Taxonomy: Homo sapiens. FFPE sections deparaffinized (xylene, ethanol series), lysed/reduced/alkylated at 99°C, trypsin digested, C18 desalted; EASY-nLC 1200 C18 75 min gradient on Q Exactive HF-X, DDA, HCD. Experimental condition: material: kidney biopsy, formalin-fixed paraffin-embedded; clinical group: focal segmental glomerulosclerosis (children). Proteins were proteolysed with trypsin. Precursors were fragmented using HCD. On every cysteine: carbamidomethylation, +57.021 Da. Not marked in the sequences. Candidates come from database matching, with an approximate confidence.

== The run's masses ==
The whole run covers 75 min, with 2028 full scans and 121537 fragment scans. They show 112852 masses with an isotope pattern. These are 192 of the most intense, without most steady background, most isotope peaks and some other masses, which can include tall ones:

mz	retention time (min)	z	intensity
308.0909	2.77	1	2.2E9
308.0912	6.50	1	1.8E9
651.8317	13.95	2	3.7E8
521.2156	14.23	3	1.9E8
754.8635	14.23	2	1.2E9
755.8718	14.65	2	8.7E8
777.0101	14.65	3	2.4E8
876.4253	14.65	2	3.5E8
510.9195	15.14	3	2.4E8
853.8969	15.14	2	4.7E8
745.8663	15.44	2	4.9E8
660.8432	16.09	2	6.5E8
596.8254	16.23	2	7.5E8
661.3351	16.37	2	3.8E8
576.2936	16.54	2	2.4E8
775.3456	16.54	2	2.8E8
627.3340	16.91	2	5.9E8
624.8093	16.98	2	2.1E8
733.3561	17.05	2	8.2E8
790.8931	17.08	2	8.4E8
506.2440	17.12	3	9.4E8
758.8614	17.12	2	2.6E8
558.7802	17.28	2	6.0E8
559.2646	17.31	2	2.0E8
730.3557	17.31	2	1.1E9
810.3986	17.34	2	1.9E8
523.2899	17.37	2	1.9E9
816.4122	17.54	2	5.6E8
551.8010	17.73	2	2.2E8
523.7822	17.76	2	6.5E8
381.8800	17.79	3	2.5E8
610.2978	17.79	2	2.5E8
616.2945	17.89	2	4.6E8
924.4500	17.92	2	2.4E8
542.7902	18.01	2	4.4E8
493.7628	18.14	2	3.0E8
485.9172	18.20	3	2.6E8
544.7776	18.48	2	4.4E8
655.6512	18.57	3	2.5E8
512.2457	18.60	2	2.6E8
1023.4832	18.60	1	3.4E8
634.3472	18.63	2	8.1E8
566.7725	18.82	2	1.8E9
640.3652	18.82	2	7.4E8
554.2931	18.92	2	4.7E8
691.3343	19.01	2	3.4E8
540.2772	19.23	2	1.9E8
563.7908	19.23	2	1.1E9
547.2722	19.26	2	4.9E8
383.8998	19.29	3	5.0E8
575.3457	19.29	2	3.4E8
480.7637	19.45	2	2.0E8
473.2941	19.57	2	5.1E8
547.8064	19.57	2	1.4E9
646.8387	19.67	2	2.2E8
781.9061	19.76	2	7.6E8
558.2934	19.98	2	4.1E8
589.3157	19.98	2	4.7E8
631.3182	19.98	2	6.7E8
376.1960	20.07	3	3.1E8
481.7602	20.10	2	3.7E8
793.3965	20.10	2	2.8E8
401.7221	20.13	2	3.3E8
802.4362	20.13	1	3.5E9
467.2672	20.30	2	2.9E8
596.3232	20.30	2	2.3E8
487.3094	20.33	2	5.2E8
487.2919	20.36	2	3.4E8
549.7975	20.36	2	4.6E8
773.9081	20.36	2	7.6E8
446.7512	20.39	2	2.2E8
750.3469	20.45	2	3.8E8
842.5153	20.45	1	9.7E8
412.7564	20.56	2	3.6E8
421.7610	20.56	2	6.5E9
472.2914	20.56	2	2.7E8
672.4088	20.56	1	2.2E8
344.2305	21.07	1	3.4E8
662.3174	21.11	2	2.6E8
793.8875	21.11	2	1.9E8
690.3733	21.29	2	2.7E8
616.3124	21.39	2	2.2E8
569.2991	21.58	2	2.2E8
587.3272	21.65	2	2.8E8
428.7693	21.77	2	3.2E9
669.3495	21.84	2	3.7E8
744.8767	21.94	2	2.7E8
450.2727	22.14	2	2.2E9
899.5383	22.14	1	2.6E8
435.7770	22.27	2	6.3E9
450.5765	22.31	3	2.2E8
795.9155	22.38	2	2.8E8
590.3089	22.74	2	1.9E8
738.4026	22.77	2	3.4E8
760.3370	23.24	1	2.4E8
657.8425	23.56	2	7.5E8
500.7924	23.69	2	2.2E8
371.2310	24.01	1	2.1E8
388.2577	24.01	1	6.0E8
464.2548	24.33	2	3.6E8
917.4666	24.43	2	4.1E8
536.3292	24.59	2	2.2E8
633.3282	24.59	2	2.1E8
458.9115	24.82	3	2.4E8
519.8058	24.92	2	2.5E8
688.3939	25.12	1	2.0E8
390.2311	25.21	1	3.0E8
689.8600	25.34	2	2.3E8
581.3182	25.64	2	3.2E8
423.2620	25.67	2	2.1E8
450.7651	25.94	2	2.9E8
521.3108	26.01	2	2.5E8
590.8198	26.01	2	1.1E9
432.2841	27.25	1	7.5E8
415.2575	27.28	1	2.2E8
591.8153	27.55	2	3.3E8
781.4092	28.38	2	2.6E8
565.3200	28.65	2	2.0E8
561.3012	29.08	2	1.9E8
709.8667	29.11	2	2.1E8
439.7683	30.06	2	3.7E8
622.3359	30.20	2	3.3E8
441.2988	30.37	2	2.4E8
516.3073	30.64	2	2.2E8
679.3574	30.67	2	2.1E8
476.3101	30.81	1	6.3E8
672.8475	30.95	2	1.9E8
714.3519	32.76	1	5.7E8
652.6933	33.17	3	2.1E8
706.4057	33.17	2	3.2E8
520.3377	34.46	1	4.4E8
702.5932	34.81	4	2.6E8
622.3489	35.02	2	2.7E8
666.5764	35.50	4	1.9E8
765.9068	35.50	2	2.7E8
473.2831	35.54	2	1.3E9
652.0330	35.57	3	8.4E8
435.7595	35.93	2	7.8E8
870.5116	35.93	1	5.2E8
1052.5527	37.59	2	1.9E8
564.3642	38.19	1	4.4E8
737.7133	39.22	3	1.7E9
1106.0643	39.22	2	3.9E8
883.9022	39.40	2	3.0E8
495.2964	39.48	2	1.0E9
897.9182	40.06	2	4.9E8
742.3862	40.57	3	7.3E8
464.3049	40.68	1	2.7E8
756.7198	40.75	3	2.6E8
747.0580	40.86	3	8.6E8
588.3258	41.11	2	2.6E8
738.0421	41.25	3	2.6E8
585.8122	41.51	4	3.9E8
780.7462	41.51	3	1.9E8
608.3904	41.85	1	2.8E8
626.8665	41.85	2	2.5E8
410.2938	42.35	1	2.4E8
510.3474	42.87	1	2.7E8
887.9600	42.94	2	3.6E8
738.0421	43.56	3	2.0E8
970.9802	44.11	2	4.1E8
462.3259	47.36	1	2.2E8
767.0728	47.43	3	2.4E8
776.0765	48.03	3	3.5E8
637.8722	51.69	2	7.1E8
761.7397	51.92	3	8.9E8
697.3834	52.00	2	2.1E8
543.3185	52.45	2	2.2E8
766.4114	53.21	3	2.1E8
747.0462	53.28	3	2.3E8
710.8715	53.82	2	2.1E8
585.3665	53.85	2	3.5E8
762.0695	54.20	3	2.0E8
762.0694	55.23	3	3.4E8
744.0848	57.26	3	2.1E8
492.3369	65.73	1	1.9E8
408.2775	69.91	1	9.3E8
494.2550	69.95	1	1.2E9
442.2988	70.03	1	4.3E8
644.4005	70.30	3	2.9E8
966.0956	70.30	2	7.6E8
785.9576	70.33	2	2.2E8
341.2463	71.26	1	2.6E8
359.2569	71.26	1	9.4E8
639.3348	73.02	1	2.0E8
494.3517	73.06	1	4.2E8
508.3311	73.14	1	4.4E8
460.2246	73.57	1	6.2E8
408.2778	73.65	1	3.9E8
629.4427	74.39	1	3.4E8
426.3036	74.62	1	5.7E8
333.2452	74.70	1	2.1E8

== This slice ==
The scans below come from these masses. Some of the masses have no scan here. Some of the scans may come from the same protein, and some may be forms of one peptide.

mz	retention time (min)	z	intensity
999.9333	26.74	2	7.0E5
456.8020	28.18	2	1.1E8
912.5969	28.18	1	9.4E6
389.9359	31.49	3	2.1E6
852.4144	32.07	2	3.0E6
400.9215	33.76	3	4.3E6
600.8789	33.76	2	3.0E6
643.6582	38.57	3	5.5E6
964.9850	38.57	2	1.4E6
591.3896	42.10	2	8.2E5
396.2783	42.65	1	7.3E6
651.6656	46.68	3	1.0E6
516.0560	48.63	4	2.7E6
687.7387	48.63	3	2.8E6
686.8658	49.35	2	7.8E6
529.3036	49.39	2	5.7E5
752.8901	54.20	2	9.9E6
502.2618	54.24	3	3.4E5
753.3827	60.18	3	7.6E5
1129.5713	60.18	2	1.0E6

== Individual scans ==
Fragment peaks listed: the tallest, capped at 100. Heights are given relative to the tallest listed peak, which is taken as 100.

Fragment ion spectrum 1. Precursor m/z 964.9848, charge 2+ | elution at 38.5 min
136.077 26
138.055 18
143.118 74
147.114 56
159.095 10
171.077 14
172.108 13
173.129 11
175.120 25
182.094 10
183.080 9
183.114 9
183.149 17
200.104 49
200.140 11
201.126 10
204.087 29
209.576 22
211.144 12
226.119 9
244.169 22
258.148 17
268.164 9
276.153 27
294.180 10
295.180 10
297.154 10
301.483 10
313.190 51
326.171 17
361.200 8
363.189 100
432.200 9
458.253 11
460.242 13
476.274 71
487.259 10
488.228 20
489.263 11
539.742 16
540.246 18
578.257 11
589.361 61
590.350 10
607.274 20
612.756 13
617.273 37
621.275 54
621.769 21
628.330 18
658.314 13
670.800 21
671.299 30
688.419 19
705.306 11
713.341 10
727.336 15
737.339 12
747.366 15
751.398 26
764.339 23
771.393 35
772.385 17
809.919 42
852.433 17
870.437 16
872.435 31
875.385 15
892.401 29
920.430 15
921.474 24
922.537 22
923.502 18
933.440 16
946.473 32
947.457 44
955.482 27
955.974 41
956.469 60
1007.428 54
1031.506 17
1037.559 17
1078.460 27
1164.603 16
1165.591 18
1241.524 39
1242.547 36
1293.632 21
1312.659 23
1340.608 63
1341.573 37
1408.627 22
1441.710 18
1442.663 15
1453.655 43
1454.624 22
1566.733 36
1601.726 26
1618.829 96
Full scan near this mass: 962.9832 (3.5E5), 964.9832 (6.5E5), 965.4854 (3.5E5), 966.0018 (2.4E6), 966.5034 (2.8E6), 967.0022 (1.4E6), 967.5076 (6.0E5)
Peaks accounted for: Imm-Y at 136.077; y1 at 147.114; int(LS-CO) at 173.129; int(LS-H2O) at 183.114; int(LS) at 201.126; y2-H2O at 258.148; y2 at 276.153; y3 at 363.189; y4-H2O at 458.253; y4 at 476.274; b4 at 488.228; b9^2 at 539.742; b9^2 M+1 at 540.246; y5 at 589.361; b10-NH3^2 at 612.756; b5 at 617.273; b10^2 at 621.275; b11^2 at 670.800; b11^2 M+1 at 671.299; y6 at 688.419; b12^2 at 727.336; b6 at 764.339; y14^2 at 872.435; b7-NH3 at 875.385; b7 at 892.401; y8 at 922.537; prec-H2O^2 at 955.974; prec-NH3^2 at 956.469; b8 at 1007.428; y9 at 1037.559; b9 at 1078.460; y10 at 1165.591; b10 at 1241.524; y11 at 1312.659; b11 at 1340.608; y12 at 1441.710; b12 at 1453.655; b13 at 1566.733; y13 at 1601.726
First choice: GQK[+14.0157]CEFQDAYVLLSEK
Posterior probability: 80%
Source protein: 60 kDa heat shock protein, mitochondrial (HSPD1, P10809), if the peptide is right

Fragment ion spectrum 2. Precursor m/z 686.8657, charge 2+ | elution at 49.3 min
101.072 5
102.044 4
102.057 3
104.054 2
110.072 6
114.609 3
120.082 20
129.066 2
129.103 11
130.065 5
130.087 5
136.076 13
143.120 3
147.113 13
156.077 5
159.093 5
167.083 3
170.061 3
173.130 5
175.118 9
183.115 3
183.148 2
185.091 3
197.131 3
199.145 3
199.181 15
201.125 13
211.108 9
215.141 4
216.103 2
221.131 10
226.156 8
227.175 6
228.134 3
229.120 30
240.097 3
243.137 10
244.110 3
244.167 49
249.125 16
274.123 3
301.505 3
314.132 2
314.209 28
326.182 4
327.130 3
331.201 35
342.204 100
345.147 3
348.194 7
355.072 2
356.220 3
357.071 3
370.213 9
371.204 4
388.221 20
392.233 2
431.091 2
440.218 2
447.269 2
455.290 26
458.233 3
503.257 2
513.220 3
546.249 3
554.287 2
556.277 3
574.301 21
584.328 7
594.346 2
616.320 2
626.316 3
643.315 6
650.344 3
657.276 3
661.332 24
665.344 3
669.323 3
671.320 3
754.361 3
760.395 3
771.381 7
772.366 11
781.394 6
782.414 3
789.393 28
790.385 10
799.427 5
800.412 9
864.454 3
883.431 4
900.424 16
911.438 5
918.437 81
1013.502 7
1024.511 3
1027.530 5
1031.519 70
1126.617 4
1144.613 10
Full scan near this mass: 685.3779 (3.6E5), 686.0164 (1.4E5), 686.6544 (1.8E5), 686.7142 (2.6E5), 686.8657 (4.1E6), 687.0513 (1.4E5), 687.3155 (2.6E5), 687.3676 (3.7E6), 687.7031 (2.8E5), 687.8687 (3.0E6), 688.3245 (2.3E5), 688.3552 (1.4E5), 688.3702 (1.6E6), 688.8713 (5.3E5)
Peaks accounted for: Imm-Q at 101.072; a1 at 102.057; y1-H2O at 129.103; y1-NH3 at 130.087; y1 at 147.113; Imm-W at 159.093; int(SP-H2O) at 167.083; int(SP) at 185.091; int(II-CO) at 199.181; a2 at 201.125; b2-H2O at 211.108; int(IE-CO) at 215.141; y2-H2O at 226.156; int(II) at 227.175; b2 at 229.120; int(IE) at 243.137; int(WG) at 244.110; y2 at 244.167; a3 at 314.209; y3 at 331.201; b3 at 342.204; int(IIE) at 356.220; y4-H2O at 370.213; y4 at 388.221; b4 at 455.290; y5 at 574.301; b5 at 584.328; y6-H2O at 643.315; y6 at 661.332; y7-H2O at 771.381; y7-NH3 at 772.366; y7 at 789.393; b7 at 799.427; y8-H2O at 900.424; y8 at 918.437; y9-H2O at 1013.502; b9-H2O at 1024.511; y9 at 1031.519; y10 at 1144.613
First choice: [+27.9949]-TVIIEQSWGSPK
Posterior probability: 90%
Source protein: 60 kDa heat shock protein, mitochondrial (HSPD1, P10809)

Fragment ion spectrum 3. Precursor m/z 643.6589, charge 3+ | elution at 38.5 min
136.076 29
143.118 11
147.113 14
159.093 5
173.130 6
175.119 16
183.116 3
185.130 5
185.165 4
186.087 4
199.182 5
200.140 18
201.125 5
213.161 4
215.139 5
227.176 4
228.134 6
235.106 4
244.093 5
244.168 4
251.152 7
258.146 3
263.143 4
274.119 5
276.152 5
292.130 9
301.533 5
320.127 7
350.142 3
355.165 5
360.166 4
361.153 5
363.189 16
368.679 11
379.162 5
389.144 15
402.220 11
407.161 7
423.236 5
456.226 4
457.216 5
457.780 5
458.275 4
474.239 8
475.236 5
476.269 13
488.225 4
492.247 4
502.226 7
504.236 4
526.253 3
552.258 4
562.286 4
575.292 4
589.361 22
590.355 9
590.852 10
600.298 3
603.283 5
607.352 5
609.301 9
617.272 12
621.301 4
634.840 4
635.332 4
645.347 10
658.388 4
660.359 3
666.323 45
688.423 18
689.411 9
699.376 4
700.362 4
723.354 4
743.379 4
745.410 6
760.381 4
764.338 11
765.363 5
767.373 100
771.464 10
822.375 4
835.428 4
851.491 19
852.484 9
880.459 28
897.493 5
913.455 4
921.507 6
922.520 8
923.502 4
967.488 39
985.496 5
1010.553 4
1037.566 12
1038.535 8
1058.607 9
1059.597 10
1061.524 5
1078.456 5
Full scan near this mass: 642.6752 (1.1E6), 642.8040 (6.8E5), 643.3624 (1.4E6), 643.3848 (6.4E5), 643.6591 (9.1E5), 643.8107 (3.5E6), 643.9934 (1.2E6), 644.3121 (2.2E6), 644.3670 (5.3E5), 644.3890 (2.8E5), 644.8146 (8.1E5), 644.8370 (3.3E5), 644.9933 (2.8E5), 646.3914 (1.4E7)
Peaks accounted for: Imm-Y at 136.076; y1 at 147.113; b2 at 186.087; y2-H2O at 258.146; y2 at 276.152; y3 at 363.189; y4 at 476.269; b4 at 488.225; y5 at 589.361; b5 at 617.272; y6 at 688.423; b6 at 764.338; y7 at 851.491; y8 at 922.520; y9 at 1037.566; b9 at 1078.456
First choice: GQK[+14.0157]CEFQDAYVLLSEK
Posterior probability: 85%
Could also be: GQKCE[+14.0157]FQDAYVLLSEK (prob. 5%)
Too few site-determining ions to place the modification firmly.
Source protein: 60 kDa heat shock protein, mitochondrial (HSPD1, P10809)

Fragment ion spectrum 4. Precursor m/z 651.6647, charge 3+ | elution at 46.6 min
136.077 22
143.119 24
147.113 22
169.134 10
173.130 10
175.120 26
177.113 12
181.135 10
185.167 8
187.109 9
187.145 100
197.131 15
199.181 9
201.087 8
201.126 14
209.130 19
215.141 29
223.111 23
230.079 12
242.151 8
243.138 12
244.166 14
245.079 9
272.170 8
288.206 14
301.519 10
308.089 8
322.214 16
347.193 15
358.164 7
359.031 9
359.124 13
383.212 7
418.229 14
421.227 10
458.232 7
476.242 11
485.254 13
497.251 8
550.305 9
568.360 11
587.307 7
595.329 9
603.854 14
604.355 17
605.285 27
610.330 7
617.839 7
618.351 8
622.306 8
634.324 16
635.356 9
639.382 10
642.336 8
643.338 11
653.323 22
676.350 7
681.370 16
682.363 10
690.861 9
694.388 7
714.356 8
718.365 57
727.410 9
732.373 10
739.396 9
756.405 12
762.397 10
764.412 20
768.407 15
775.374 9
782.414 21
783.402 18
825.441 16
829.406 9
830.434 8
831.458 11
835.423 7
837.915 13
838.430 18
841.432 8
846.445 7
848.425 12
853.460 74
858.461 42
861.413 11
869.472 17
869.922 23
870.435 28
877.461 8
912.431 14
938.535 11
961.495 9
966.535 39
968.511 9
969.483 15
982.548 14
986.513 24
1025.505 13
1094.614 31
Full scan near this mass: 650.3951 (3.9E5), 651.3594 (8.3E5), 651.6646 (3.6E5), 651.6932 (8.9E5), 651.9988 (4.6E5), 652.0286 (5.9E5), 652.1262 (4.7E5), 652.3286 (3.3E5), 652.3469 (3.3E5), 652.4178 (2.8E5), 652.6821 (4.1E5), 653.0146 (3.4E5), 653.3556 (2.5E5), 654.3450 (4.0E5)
Peaks accounted for: nothing assigned
First choice: not identified

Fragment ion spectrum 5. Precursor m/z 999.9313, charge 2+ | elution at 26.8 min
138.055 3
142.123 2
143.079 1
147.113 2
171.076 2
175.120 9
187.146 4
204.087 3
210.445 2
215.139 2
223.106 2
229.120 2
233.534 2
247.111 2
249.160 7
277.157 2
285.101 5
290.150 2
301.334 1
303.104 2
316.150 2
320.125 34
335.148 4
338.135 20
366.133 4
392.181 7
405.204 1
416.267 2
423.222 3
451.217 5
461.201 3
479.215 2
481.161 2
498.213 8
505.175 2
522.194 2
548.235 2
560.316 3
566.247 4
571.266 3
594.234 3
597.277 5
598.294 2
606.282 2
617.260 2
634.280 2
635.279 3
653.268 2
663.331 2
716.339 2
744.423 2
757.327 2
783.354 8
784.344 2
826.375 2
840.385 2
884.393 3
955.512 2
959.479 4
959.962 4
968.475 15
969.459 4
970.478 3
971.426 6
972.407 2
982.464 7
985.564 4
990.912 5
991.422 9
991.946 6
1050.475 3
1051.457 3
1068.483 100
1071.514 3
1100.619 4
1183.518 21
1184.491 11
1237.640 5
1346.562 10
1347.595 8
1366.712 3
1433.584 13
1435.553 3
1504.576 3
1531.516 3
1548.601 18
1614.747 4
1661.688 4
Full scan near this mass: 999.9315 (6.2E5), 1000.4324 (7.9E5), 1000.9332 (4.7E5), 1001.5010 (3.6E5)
Peaks accounted for: y1 at 175.120; int(ID) at 229.120; int(YI-CO) at 249.160; int(YI) at 277.157; int(IDS) at 316.150; b3-H2O at 320.125; y2 at 335.148; b3 at 338.135; int(YID) at 392.181; a4 at 423.222; b4 at 451.217; int(SYID) at 479.215; y3 at 498.213; b5-H2O at 548.235; b5 at 566.247; y4 at 597.277; b6-H2O at 635.279; b6 at 653.268; y6 at 783.354; y7 at 884.393; y8 at 971.426; prec-H2O^2 at 990.912; prec-NH3^2 at 991.422; y9-H2O at 1050.475; y9-NH3 at 1051.457; y9 at 1068.483; y10 at 1183.518; y11 at 1346.562; y12 at 1433.584; y13 at 1548.601; y14 at 1661.688
First choice: SSYIDSYDPSTGEVYCR
Posterior probability: 99%
Source protein: 2-aminomuconic semialdehyde dehydrogenase (ALDH8A1, Q9H2A2)

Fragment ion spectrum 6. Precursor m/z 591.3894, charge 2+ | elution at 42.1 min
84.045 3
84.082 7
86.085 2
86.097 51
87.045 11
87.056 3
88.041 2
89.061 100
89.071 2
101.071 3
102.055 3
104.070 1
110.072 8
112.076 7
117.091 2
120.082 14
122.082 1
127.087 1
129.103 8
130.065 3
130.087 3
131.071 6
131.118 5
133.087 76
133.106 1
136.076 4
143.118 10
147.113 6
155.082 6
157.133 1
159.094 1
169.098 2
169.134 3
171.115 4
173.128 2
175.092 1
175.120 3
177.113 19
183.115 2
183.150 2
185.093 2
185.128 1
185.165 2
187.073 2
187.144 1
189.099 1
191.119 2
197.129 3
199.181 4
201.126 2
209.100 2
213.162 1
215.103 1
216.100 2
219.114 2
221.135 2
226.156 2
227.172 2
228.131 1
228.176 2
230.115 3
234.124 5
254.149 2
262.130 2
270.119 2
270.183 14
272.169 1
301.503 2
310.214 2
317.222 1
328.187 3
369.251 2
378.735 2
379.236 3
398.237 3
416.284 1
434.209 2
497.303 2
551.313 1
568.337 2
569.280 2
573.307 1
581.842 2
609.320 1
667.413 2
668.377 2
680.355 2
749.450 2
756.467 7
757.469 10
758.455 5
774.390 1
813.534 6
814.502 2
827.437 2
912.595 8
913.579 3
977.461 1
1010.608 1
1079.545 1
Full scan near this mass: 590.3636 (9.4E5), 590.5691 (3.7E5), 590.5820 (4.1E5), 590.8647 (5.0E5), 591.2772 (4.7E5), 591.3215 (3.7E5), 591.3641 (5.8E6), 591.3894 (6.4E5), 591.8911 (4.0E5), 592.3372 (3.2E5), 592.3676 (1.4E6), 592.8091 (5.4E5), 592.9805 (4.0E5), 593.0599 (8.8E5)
Peaks accounted for: Imm-Q-NH3 at 84.045; Imm-K-NH3 at 84.082; Imm-L/I at 86.097; Imm-Q at 101.071; y1-H2O at 129.103; y1-NH3 at 130.087; y1 at 147.113; b2 at 270.183; y3 at 317.222; b3 at 369.251; y4 at 416.284; b6 at 667.413; b7-NH3 at 749.450; y8 at 813.534; y9 at 912.595
First choice: LK[+27.9949]VGLQVVAVK
Posterior probability: 25%
Could also be: [+27.9949]-LKVGLQVVAVK (prob. 15%)
Too few site-determining ions to place the modification firmly.
Source protein: 60 kDa heat shock protein, mitochondrial (HSPD1, P10809), if the peptide is right

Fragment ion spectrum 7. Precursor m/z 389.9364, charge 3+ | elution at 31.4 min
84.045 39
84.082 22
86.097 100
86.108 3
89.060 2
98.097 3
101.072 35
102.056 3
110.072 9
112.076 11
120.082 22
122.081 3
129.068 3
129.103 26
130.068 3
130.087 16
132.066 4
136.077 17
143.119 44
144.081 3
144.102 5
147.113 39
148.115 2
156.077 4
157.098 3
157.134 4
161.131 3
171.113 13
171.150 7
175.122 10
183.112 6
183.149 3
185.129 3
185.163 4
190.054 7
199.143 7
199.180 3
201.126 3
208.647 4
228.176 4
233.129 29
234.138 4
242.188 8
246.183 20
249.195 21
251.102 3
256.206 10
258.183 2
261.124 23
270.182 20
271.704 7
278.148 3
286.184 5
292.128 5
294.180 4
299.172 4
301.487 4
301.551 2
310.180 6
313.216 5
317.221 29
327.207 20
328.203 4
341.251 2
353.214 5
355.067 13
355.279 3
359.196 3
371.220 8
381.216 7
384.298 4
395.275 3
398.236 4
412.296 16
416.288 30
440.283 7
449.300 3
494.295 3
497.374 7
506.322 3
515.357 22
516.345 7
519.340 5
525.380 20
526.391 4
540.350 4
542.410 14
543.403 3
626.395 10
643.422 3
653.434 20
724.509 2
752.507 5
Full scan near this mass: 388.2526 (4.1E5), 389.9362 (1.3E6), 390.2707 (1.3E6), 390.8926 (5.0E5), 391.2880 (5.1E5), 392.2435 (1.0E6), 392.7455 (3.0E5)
Peaks accounted for: Imm-Q-NH3 at 84.045; Imm-K-NH3 at 84.082; Imm-L/I at 86.097; Imm-Q at 101.072; y1-H2O at 129.103; y1-NH3 at 130.087; y1 at 147.113; y1 M+1 at 148.115; y4^2 at 208.647; y2 at 246.183; b2 at 256.206; y5^2 at 258.183; int(VGL) at 270.182; int(GLQ) at 299.172; y3 at 317.221; int(QVV) at 327.207; a4 at 384.298; b4-NH3 at 395.275; b4 at 412.296; y4 at 416.288; y5 at 515.357; y10-NH3^2 at 519.340; b5 at 525.380; y6-NH3 at 626.395; y6 at 643.422; b6 at 653.434; a7 at 724.509; b7 at 752.507
First choice: LK[+14.0157]VGLQVVAVK
Posterior probability: 80%
Source protein: 60 kDa heat shock protein, mitochondrial (HSPD1, P10809), if the peptide is right

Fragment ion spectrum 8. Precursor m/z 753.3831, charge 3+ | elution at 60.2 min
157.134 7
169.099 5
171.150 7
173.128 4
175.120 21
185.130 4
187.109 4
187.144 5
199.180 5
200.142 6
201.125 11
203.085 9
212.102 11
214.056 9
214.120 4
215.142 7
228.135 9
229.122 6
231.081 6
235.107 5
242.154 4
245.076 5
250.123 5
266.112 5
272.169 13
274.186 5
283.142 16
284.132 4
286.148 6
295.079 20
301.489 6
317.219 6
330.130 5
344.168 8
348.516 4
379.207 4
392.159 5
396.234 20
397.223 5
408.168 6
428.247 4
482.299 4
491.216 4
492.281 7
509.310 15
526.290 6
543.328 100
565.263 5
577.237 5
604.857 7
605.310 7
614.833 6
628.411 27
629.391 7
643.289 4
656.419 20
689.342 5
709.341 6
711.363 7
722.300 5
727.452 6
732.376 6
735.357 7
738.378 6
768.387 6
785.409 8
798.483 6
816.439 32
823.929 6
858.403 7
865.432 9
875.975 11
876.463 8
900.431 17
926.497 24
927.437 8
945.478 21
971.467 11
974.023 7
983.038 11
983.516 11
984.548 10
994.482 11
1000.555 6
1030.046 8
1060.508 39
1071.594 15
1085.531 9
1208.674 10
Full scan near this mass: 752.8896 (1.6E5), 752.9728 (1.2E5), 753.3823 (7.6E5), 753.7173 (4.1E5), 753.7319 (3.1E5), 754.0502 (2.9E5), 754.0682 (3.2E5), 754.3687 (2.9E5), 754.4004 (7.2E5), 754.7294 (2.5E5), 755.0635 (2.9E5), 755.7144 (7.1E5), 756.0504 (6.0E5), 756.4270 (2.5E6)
Peaks accounted for: int(AI-CO) at 157.134; int(PA) at 169.099; int(TV-CO) at 173.128; y1 at 175.120; int(AI) at 185.130; int(TV) at 201.125; b2 at 212.102; int(NL) at 228.135; int(ED) at 245.076; b3-NH3 at 266.112; y5^2 at 272.169; y2 at 274.186; b3 at 283.142; b5-NH3 at 492.281; b5 at 509.310; y5-NH3 at 526.290; y5 at 543.328; y6 at 656.419; b7-NH3 at 768.387; b7 at 785.409; y7 at 816.439; b8 at 900.431; y8 at 945.478; b9 at 971.467; y9 at 1060.508; b10 at 1085.531
First choice: NPAIIFEDANLDECIPATVR
Posterior probability: 99%
Source protein: 2-aminomuconic semialdehyde dehydrogenase (ALDH8A1, Q9H2A2)

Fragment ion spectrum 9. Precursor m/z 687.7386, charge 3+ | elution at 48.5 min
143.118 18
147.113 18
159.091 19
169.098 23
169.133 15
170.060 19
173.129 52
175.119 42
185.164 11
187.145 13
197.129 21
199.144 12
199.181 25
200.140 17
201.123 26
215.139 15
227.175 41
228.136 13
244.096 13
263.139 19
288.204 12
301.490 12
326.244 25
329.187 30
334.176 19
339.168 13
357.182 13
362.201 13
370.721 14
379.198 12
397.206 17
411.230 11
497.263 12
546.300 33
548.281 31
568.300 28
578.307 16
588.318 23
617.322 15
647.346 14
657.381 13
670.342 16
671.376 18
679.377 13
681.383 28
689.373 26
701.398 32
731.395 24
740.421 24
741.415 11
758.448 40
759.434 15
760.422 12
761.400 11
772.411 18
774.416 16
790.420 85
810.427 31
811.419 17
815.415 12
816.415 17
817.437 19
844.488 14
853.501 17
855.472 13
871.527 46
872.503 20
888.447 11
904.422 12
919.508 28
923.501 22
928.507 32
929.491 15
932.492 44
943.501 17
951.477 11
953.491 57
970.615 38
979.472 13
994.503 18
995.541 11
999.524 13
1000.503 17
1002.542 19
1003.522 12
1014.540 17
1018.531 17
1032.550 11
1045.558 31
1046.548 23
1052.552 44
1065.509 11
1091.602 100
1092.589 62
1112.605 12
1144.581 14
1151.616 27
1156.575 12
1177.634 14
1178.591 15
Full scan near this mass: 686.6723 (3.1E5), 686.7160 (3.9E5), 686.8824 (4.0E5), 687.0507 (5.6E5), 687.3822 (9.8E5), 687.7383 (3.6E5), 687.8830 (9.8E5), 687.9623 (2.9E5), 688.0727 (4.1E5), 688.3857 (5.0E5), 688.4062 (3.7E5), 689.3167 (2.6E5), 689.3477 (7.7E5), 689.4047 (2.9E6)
Peaks accounted for: y1 at 175.119; b7-H2O^2 at 370.721; y7-NH3^2 at 397.206; y4 at 497.263; y10^2 at 546.300; y5 at 568.300; y6 at 681.383; b7-H2O at 740.421; b7-NH3 at 741.415; b7 at 758.448; y7 at 810.427; b8-H2O at 853.501; b8 at 871.527; y8 at 923.501; b9 at 970.615; y10 at 1091.602
First choice: K[+14.0157]ISSIQSIVPALEIANAHR
Posterior probability: 90%
Source protein: 60 kDa heat shock protein, mitochondrial (HSPD1, P10809)

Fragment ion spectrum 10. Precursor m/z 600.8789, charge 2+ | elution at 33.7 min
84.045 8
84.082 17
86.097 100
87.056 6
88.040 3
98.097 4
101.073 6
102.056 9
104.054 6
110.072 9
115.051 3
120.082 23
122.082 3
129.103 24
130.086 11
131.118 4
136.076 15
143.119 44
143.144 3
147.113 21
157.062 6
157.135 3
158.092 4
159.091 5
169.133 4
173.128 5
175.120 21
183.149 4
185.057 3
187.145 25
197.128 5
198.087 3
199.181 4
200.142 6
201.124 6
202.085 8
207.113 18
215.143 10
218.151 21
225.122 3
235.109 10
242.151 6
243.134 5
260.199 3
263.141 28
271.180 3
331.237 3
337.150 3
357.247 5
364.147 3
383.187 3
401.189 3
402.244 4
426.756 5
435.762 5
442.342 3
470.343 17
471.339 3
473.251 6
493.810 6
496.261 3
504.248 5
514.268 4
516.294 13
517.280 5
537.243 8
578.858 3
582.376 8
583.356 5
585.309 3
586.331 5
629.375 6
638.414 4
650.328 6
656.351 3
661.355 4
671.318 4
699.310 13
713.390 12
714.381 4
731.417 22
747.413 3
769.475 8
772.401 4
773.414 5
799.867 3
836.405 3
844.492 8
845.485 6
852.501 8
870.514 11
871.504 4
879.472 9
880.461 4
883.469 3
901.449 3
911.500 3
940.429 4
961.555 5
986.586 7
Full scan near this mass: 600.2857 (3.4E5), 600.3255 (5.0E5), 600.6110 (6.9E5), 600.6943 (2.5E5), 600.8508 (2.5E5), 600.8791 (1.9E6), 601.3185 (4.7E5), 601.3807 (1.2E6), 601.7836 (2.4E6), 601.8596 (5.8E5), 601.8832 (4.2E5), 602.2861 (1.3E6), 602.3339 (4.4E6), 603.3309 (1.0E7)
Peaks accounted for: Imm-K-NH3 at 84.082; Imm-L/I at 86.097; Imm-M at 104.054; y1-H2O at 129.103; y1-NH3 at 130.086; y1 at 147.113; a2 at 187.145; b2-H2O at 197.128; y2-H2O at 200.142; y2-NH3 at 201.124; b2 at 215.143; y2 at 218.151; y3 at 331.237; b3 at 357.247; int(PAMT) at 401.189; b8-H2O^2 at 426.756; b8^2 at 435.762; a4 at 442.342; b4 at 470.343; y9^2 at 493.810; int(PAMTIA) at 585.309; y7-NH3 at 714.381; y7 at 731.417; b7 at 769.475; y8 at 844.492; b8-H2O at 852.501; b8 at 870.514
First choice: TLK[+14.0157]IPAMTIAK
Posterior probability: 90%
Source protein: 60 kDa heat shock protein, mitochondrial (HSPD1, P10809)

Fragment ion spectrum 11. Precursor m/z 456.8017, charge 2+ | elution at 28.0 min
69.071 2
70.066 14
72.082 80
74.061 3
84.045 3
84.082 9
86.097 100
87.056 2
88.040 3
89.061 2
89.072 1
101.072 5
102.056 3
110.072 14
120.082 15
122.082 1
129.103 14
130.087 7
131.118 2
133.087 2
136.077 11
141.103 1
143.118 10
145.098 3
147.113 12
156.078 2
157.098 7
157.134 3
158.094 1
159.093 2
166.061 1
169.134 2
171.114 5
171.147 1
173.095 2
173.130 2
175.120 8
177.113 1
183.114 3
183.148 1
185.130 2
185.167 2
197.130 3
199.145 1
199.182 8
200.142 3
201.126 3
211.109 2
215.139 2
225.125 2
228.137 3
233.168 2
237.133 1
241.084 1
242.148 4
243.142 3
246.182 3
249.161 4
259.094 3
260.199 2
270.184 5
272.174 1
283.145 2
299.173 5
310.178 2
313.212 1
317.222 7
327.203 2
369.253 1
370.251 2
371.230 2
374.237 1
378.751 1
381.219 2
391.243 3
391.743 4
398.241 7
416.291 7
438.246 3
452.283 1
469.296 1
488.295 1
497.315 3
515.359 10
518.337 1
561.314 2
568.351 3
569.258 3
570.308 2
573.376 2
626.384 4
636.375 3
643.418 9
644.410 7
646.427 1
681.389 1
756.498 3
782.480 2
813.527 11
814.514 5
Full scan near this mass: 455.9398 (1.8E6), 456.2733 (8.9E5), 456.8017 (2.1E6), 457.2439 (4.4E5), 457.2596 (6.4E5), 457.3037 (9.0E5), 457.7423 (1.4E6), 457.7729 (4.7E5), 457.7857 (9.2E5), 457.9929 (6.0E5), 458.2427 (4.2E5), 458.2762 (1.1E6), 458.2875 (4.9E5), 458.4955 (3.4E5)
Peaks accounted for: Imm-V at 72.082; Imm-Q-NH3 at 84.045; Imm-K-NH3 at 84.082; Imm-L/I at 86.097; Imm-Q at 101.072; a2 at 129.103; y1-NH3 at 130.087; int(GL-CO) at 143.118; y1 at 147.113; b2 at 157.098; int(GL) at 171.114; int(VV) at 199.145; int(QV-CO) at 200.142; int(QV) at 228.137; y2 at 246.182; b3 at 270.184; int(GLQ) at 299.173; y3 at 317.222; int(QVV) at 327.203; int(VVAV) at 369.253; y7^2 at 378.751; b4-NH3 at 381.219; b4 at 398.241; y4 at 416.291; b5 at 497.315; y5 at 515.359; y6-NH3 at 626.384; y6 at 643.418; y7 at 756.498; y8 at 813.527
First choice: VGLQVVAVK
Posterior probability: 99%
Source protein: 60 kDa heat shock protein, mitochondrial (HSPD1, P10809)

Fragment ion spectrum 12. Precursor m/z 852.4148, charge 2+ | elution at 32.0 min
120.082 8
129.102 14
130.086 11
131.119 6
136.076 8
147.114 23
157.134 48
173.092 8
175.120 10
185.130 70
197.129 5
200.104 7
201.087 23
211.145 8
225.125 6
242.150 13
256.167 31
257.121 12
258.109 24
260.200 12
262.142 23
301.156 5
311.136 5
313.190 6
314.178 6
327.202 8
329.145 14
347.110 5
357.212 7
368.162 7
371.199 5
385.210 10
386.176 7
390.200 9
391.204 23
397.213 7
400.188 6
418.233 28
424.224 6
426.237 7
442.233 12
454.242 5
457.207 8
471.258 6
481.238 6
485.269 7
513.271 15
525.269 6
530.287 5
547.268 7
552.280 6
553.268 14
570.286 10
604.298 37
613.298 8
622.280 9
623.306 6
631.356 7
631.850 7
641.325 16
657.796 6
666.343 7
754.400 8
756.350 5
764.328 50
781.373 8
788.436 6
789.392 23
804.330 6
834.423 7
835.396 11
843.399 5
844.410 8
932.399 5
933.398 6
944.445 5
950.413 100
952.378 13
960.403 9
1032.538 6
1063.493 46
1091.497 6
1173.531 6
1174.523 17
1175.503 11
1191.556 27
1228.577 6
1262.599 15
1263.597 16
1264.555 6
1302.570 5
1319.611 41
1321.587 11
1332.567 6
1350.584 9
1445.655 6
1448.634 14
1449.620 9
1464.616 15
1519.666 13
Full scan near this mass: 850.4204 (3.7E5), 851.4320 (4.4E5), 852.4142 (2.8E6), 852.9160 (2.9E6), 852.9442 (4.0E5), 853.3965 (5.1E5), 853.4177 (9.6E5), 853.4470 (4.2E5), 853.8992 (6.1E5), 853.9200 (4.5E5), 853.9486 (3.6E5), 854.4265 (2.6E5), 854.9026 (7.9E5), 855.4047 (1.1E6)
Peaks accounted for: y1-H2O at 129.102; y1-NH3 at 130.086; y1 at 147.114; a2 at 157.134; int(AE-CO) at 173.092; b2 at 185.130; int(AQ) at 200.104; int(AE) at 201.087; int(QI) at 242.150; b3 at 256.167; int(AEG) at 258.109; y2 at 262.142; int(AQI) at 313.190; int(AEGA) at 329.145; b4 at 385.210; y4 at 418.233; b5-H2O at 424.224; b5 at 442.233; b6 at 513.271; y5 at 547.268; y6 at 604.298; b7 at 641.325; y7 at 764.328; prec-H2O^2 at 843.399; y8-H2O at 932.399; y8 at 950.413; y9 at 1063.493; y10-H2O at 1173.531; y10-NH3 at 1174.523; y10 at 1191.556; y11 at 1262.599; y11 M+1 at 1263.597; y12-NH3 at 1302.570; y12 at 1319.611
First choice: ALAEGAQIWCGEGVDK
Posterior probability: 99%
Source protein: 2-aminomuconic semialdehyde dehydrogenase (ALDH8A1, Q9H2A2)

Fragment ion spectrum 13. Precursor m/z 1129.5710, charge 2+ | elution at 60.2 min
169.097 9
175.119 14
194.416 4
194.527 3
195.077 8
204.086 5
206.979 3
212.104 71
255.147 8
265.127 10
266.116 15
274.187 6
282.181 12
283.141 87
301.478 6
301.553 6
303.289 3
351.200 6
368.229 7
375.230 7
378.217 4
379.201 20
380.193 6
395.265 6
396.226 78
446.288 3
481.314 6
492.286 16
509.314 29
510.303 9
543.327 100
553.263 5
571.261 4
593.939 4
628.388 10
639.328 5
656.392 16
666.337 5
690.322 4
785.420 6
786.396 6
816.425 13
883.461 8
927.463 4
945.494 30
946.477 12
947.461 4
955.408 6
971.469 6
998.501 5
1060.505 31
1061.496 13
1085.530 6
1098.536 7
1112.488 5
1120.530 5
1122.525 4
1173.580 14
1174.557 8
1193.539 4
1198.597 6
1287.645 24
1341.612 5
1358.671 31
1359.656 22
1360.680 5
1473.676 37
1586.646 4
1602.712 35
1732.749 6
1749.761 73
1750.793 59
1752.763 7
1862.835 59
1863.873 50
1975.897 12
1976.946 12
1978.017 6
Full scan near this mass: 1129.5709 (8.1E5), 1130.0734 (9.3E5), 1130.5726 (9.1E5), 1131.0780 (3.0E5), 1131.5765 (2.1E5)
Same neutral mass as scan 8, at another charge and at about the same time. Recurring here: that scan's b9, b10, y1, y2, y5, y7, y8 and y9.
Peaks accounted for: int(PA) at 169.097; y1 at 175.119; b2-NH3 at 195.077; b2 at 212.104; a3 at 255.147; b3-H2O at 265.127; b3-NH3 at 266.116; y2 at 274.187; int(PAI) at 282.181; b3 at 283.141; a4 at 368.229; y3 at 375.230; b4-H2O at 378.217; b4-NH3 at 379.201; int(PAII) at 395.265; b4 at 396.226; a5 at 481.314; b5-NH3 at 492.286; b5 at 509.314; y5 at 543.327; b7 at 785.420; y7 at 816.425; y8-H2O at 927.463; y8 at 945.494; b9 at 971.469; y9 at 1060.505; b10 at 1085.530; y10 at 1173.580; b11 at 1198.597; y11 at 1287.645; y12 at 1358.671; y13 at 1473.676; b14 at 1602.712
First choice: NPAIIFEDANLDECIPATVR
Posterior probability: 99%
Source protein: 2-aminomuconic semialdehyde dehydrogenase (ALDH8A1, Q9H2A2)

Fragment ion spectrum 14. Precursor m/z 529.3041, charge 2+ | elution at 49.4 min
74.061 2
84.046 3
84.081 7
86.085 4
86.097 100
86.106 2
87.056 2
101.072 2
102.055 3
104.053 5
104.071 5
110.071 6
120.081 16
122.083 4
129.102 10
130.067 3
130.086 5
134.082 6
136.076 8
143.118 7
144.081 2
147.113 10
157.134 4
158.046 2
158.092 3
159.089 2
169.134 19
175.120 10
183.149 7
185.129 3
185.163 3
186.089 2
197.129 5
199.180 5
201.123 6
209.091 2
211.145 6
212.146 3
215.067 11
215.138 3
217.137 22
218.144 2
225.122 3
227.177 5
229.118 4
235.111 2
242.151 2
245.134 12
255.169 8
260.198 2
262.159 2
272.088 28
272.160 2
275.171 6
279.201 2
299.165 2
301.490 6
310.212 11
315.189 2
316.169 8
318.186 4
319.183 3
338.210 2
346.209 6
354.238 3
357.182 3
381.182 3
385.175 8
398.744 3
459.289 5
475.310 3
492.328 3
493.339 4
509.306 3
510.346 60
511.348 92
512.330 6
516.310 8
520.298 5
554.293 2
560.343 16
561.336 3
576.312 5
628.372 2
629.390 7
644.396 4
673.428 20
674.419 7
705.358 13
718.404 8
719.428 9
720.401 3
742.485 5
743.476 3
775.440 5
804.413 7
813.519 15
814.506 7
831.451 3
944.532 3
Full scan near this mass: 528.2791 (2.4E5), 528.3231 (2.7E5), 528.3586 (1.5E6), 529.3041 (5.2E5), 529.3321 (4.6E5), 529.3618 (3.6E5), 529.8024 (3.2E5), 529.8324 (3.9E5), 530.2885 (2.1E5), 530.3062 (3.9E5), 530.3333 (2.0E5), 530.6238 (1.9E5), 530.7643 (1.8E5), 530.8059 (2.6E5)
Peaks accounted for: Imm-T at 74.061; Imm-E-H2O at 84.046; Imm-K-NH3 at 84.081; Imm-L/I at 86.097; Imm-E at 102.055; y1-H2O at 129.102; y1-NH3 at 130.086; y1 at 147.113; b1 at 158.046; y2-NH3 at 201.123; b2 at 215.067; int(LAG) at 242.151; b3 at 272.088; y6-NH3^2 at 272.160; y3 at 275.171; y4 at 346.209; b4 at 385.175; y5 at 459.289; prec-H2O^2 at 520.298; y6 at 560.343; y7 at 673.428
First choice: [+27.9949]-EGGLLTLAGAK
Posterior probability: 90%
Source protein: Dihydropteridine reductase (QDPR, P09417)

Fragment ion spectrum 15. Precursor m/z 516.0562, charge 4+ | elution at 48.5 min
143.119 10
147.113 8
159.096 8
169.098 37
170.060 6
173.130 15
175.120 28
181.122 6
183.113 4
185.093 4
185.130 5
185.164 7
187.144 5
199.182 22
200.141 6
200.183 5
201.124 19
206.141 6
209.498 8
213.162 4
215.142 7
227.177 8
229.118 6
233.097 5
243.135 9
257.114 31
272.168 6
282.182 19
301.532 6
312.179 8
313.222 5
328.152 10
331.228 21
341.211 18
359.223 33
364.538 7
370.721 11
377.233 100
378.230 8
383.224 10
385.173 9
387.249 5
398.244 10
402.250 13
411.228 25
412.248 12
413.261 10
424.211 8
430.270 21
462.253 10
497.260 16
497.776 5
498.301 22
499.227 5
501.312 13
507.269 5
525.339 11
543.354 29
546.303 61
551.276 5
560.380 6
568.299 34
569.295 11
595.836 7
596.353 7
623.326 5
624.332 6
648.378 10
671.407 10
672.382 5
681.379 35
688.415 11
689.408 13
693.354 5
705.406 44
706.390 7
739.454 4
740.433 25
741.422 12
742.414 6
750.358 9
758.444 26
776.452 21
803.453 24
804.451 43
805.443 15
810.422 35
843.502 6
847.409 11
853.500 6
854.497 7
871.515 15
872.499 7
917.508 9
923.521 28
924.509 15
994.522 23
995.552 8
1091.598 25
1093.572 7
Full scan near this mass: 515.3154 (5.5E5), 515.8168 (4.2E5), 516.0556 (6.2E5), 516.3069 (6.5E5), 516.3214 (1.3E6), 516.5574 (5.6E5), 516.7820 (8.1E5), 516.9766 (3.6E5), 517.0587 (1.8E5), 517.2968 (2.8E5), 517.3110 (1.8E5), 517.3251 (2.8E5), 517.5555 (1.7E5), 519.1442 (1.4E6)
The same neutral mass as scan 9, in a different charge state and at about the same time. Shared peaks include scan 9's y1, y4, y5, y6, y7, y8, y10 and y10^2.
Peaks accounted for: y1 at 175.120; int(PAL) at 282.182; y2 at 312.179; y10^3 at 364.538; b7-H2O^2 at 370.721; int(PALE) at 411.228; b4 at 430.270; y8^2 at 462.253; y4 at 497.260; y9^2 at 497.776; b5-H2O at 525.339; b5 at 543.354; y10^2 at 546.303; y5-NH3 at 551.276; y5 at 568.299; y11^2 at 595.836; b6 at 671.407; y6 at 681.379; b7-H2O at 740.433; b7-NH3 at 741.422; b7 at 758.444; y7 at 810.422; b8-NH3 at 854.497; b8 at 871.515; y8 at 923.521; y10 at 1091.598
First choice: K[+14.0157]ISSIQSIVPALEIANAHR
Posterior probability: 90%
Source protein: 60 kDa heat shock protein, mitochondrial (HSPD1, P10809)

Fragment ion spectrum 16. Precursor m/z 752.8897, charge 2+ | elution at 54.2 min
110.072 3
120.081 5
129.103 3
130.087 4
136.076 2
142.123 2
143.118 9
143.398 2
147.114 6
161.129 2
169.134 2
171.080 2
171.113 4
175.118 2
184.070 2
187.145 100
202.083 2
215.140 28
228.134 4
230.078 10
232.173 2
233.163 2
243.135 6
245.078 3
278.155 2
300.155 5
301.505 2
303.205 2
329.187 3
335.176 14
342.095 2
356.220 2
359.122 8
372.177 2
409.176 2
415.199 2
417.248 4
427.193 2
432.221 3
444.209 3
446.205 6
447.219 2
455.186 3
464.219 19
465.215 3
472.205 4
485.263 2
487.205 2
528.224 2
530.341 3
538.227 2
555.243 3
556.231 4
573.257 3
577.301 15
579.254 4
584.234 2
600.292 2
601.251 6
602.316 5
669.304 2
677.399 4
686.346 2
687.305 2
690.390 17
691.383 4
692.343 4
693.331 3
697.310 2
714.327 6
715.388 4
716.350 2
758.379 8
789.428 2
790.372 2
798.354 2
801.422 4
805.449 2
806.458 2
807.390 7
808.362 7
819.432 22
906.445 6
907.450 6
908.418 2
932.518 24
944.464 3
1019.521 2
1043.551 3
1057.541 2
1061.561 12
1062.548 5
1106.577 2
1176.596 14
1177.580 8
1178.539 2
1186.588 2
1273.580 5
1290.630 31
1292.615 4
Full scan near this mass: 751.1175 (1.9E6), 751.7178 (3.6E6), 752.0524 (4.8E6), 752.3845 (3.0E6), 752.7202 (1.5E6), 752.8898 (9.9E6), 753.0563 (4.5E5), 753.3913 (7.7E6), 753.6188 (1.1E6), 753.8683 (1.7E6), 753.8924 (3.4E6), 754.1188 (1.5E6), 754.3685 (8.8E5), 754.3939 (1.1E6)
Peaks accounted for: y1-H2O at 129.103; y1-NH3 at 130.087; y1 at 147.114; a2 at 187.145; int(ND-CO) at 202.083; b2 at 215.140; int(LN) at 228.134; int(ND) at 230.078; int(EL) at 243.135; int(DE) at 245.078; y2 at 278.155; int(IEG) at 300.155; b3 at 329.187; y3 at 335.176; int(LEI) at 356.220; int(NDE) at 359.122; int(ELE) at 372.177; b4 at 444.209; y4-H2O at 446.205; y4 at 464.219; int(LNDE) at 472.205; int(ELEI) at 485.263; int(DELE) at 487.205; b5-H2O at 555.243; b5-NH3 at 556.231; b5 at 573.257; y5 at 577.301; b6 at 686.346; y6 at 690.390; b7-NH3 at 798.354; y7-H2O at 801.422; y7 at 819.432; y8 at 932.518; y9-H2O at 1043.551; y9 at 1061.561; y10 at 1176.596; y11 at 1290.630
First choice: TLNDELEIIEGMK
Posterior probability: 99%
Source protein: 60 kDa heat shock protein, mitochondrial (HSPD1, P10809)

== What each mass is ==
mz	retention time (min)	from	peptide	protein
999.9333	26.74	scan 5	SSYIDSYDPSTGEVYCR	ALDH8A1
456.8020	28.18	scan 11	VGLQVVAVK	HSPD1
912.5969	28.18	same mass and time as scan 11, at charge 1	VGLQVVAVK	HSPD1
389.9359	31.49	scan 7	LK[+14.0157]VGLQVVAVK (uncertain)	HSPD1, if the peptide is right
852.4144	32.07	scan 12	ALAEGAQIWCGEGVDK	ALDH8A1
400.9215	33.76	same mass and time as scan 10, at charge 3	TLK[+14.0157]IPAMTIAK	HSPD1
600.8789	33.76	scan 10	TLK[+14.0157]IPAMTIAK	HSPD1
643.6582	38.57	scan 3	GQK[+14.0157]CEFQDAYVLLSEK (site uncertain)	HSPD1
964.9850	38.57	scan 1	GQK[+14.0157]CEFQDAYVLLSEK (uncertain)	HSPD1, if the peptide is right
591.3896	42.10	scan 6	LK[+27.9949]VGLQVVAVK (only a guess)	HSPD1, if the peptide is right
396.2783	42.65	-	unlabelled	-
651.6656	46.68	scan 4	unlabelled	-
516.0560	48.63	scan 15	K[+14.0157]ISSIQSIVPALEIANAHR	HSPD1
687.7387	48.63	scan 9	K[+14.0157]ISSIQSIVPALEIANAHR	HSPD1
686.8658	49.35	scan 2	[+27.9949]-TVIIEQSWGSPK	HSPD1
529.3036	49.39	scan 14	[+27.9949]-EGGLLTLAGAK	QDPR
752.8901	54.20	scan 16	TLNDELEIIEGMK	HSPD1
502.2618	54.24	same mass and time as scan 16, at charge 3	TLNDELEIIEGMK	HSPD1
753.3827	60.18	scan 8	NPAIIFEDANLDECIPATVR	ALDH8A1
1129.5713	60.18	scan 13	NPAIIFEDANLDECIPATVR	ALDH8A1

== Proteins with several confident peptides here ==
- Scans 2, 3, 9, 10, 11, 15 and 16: 6 peptides of 60 kDa heat shock protein, mitochondrial (HSPD1, P10809). These scans cover residues 61-72, 206-218, 234-268, 293-301 and 471-481 of its 573 residues. Scans 1, 6 and 7 may belong here too.
- Scans 5, 8, 12 and 13: 3 peptides of 2-aminomuconic semialdehyde dehydrogenase (ALDH8A1, Q9H2A2). These scans cover residues 22-38, 258-277 and 345-360 of its 487 residues.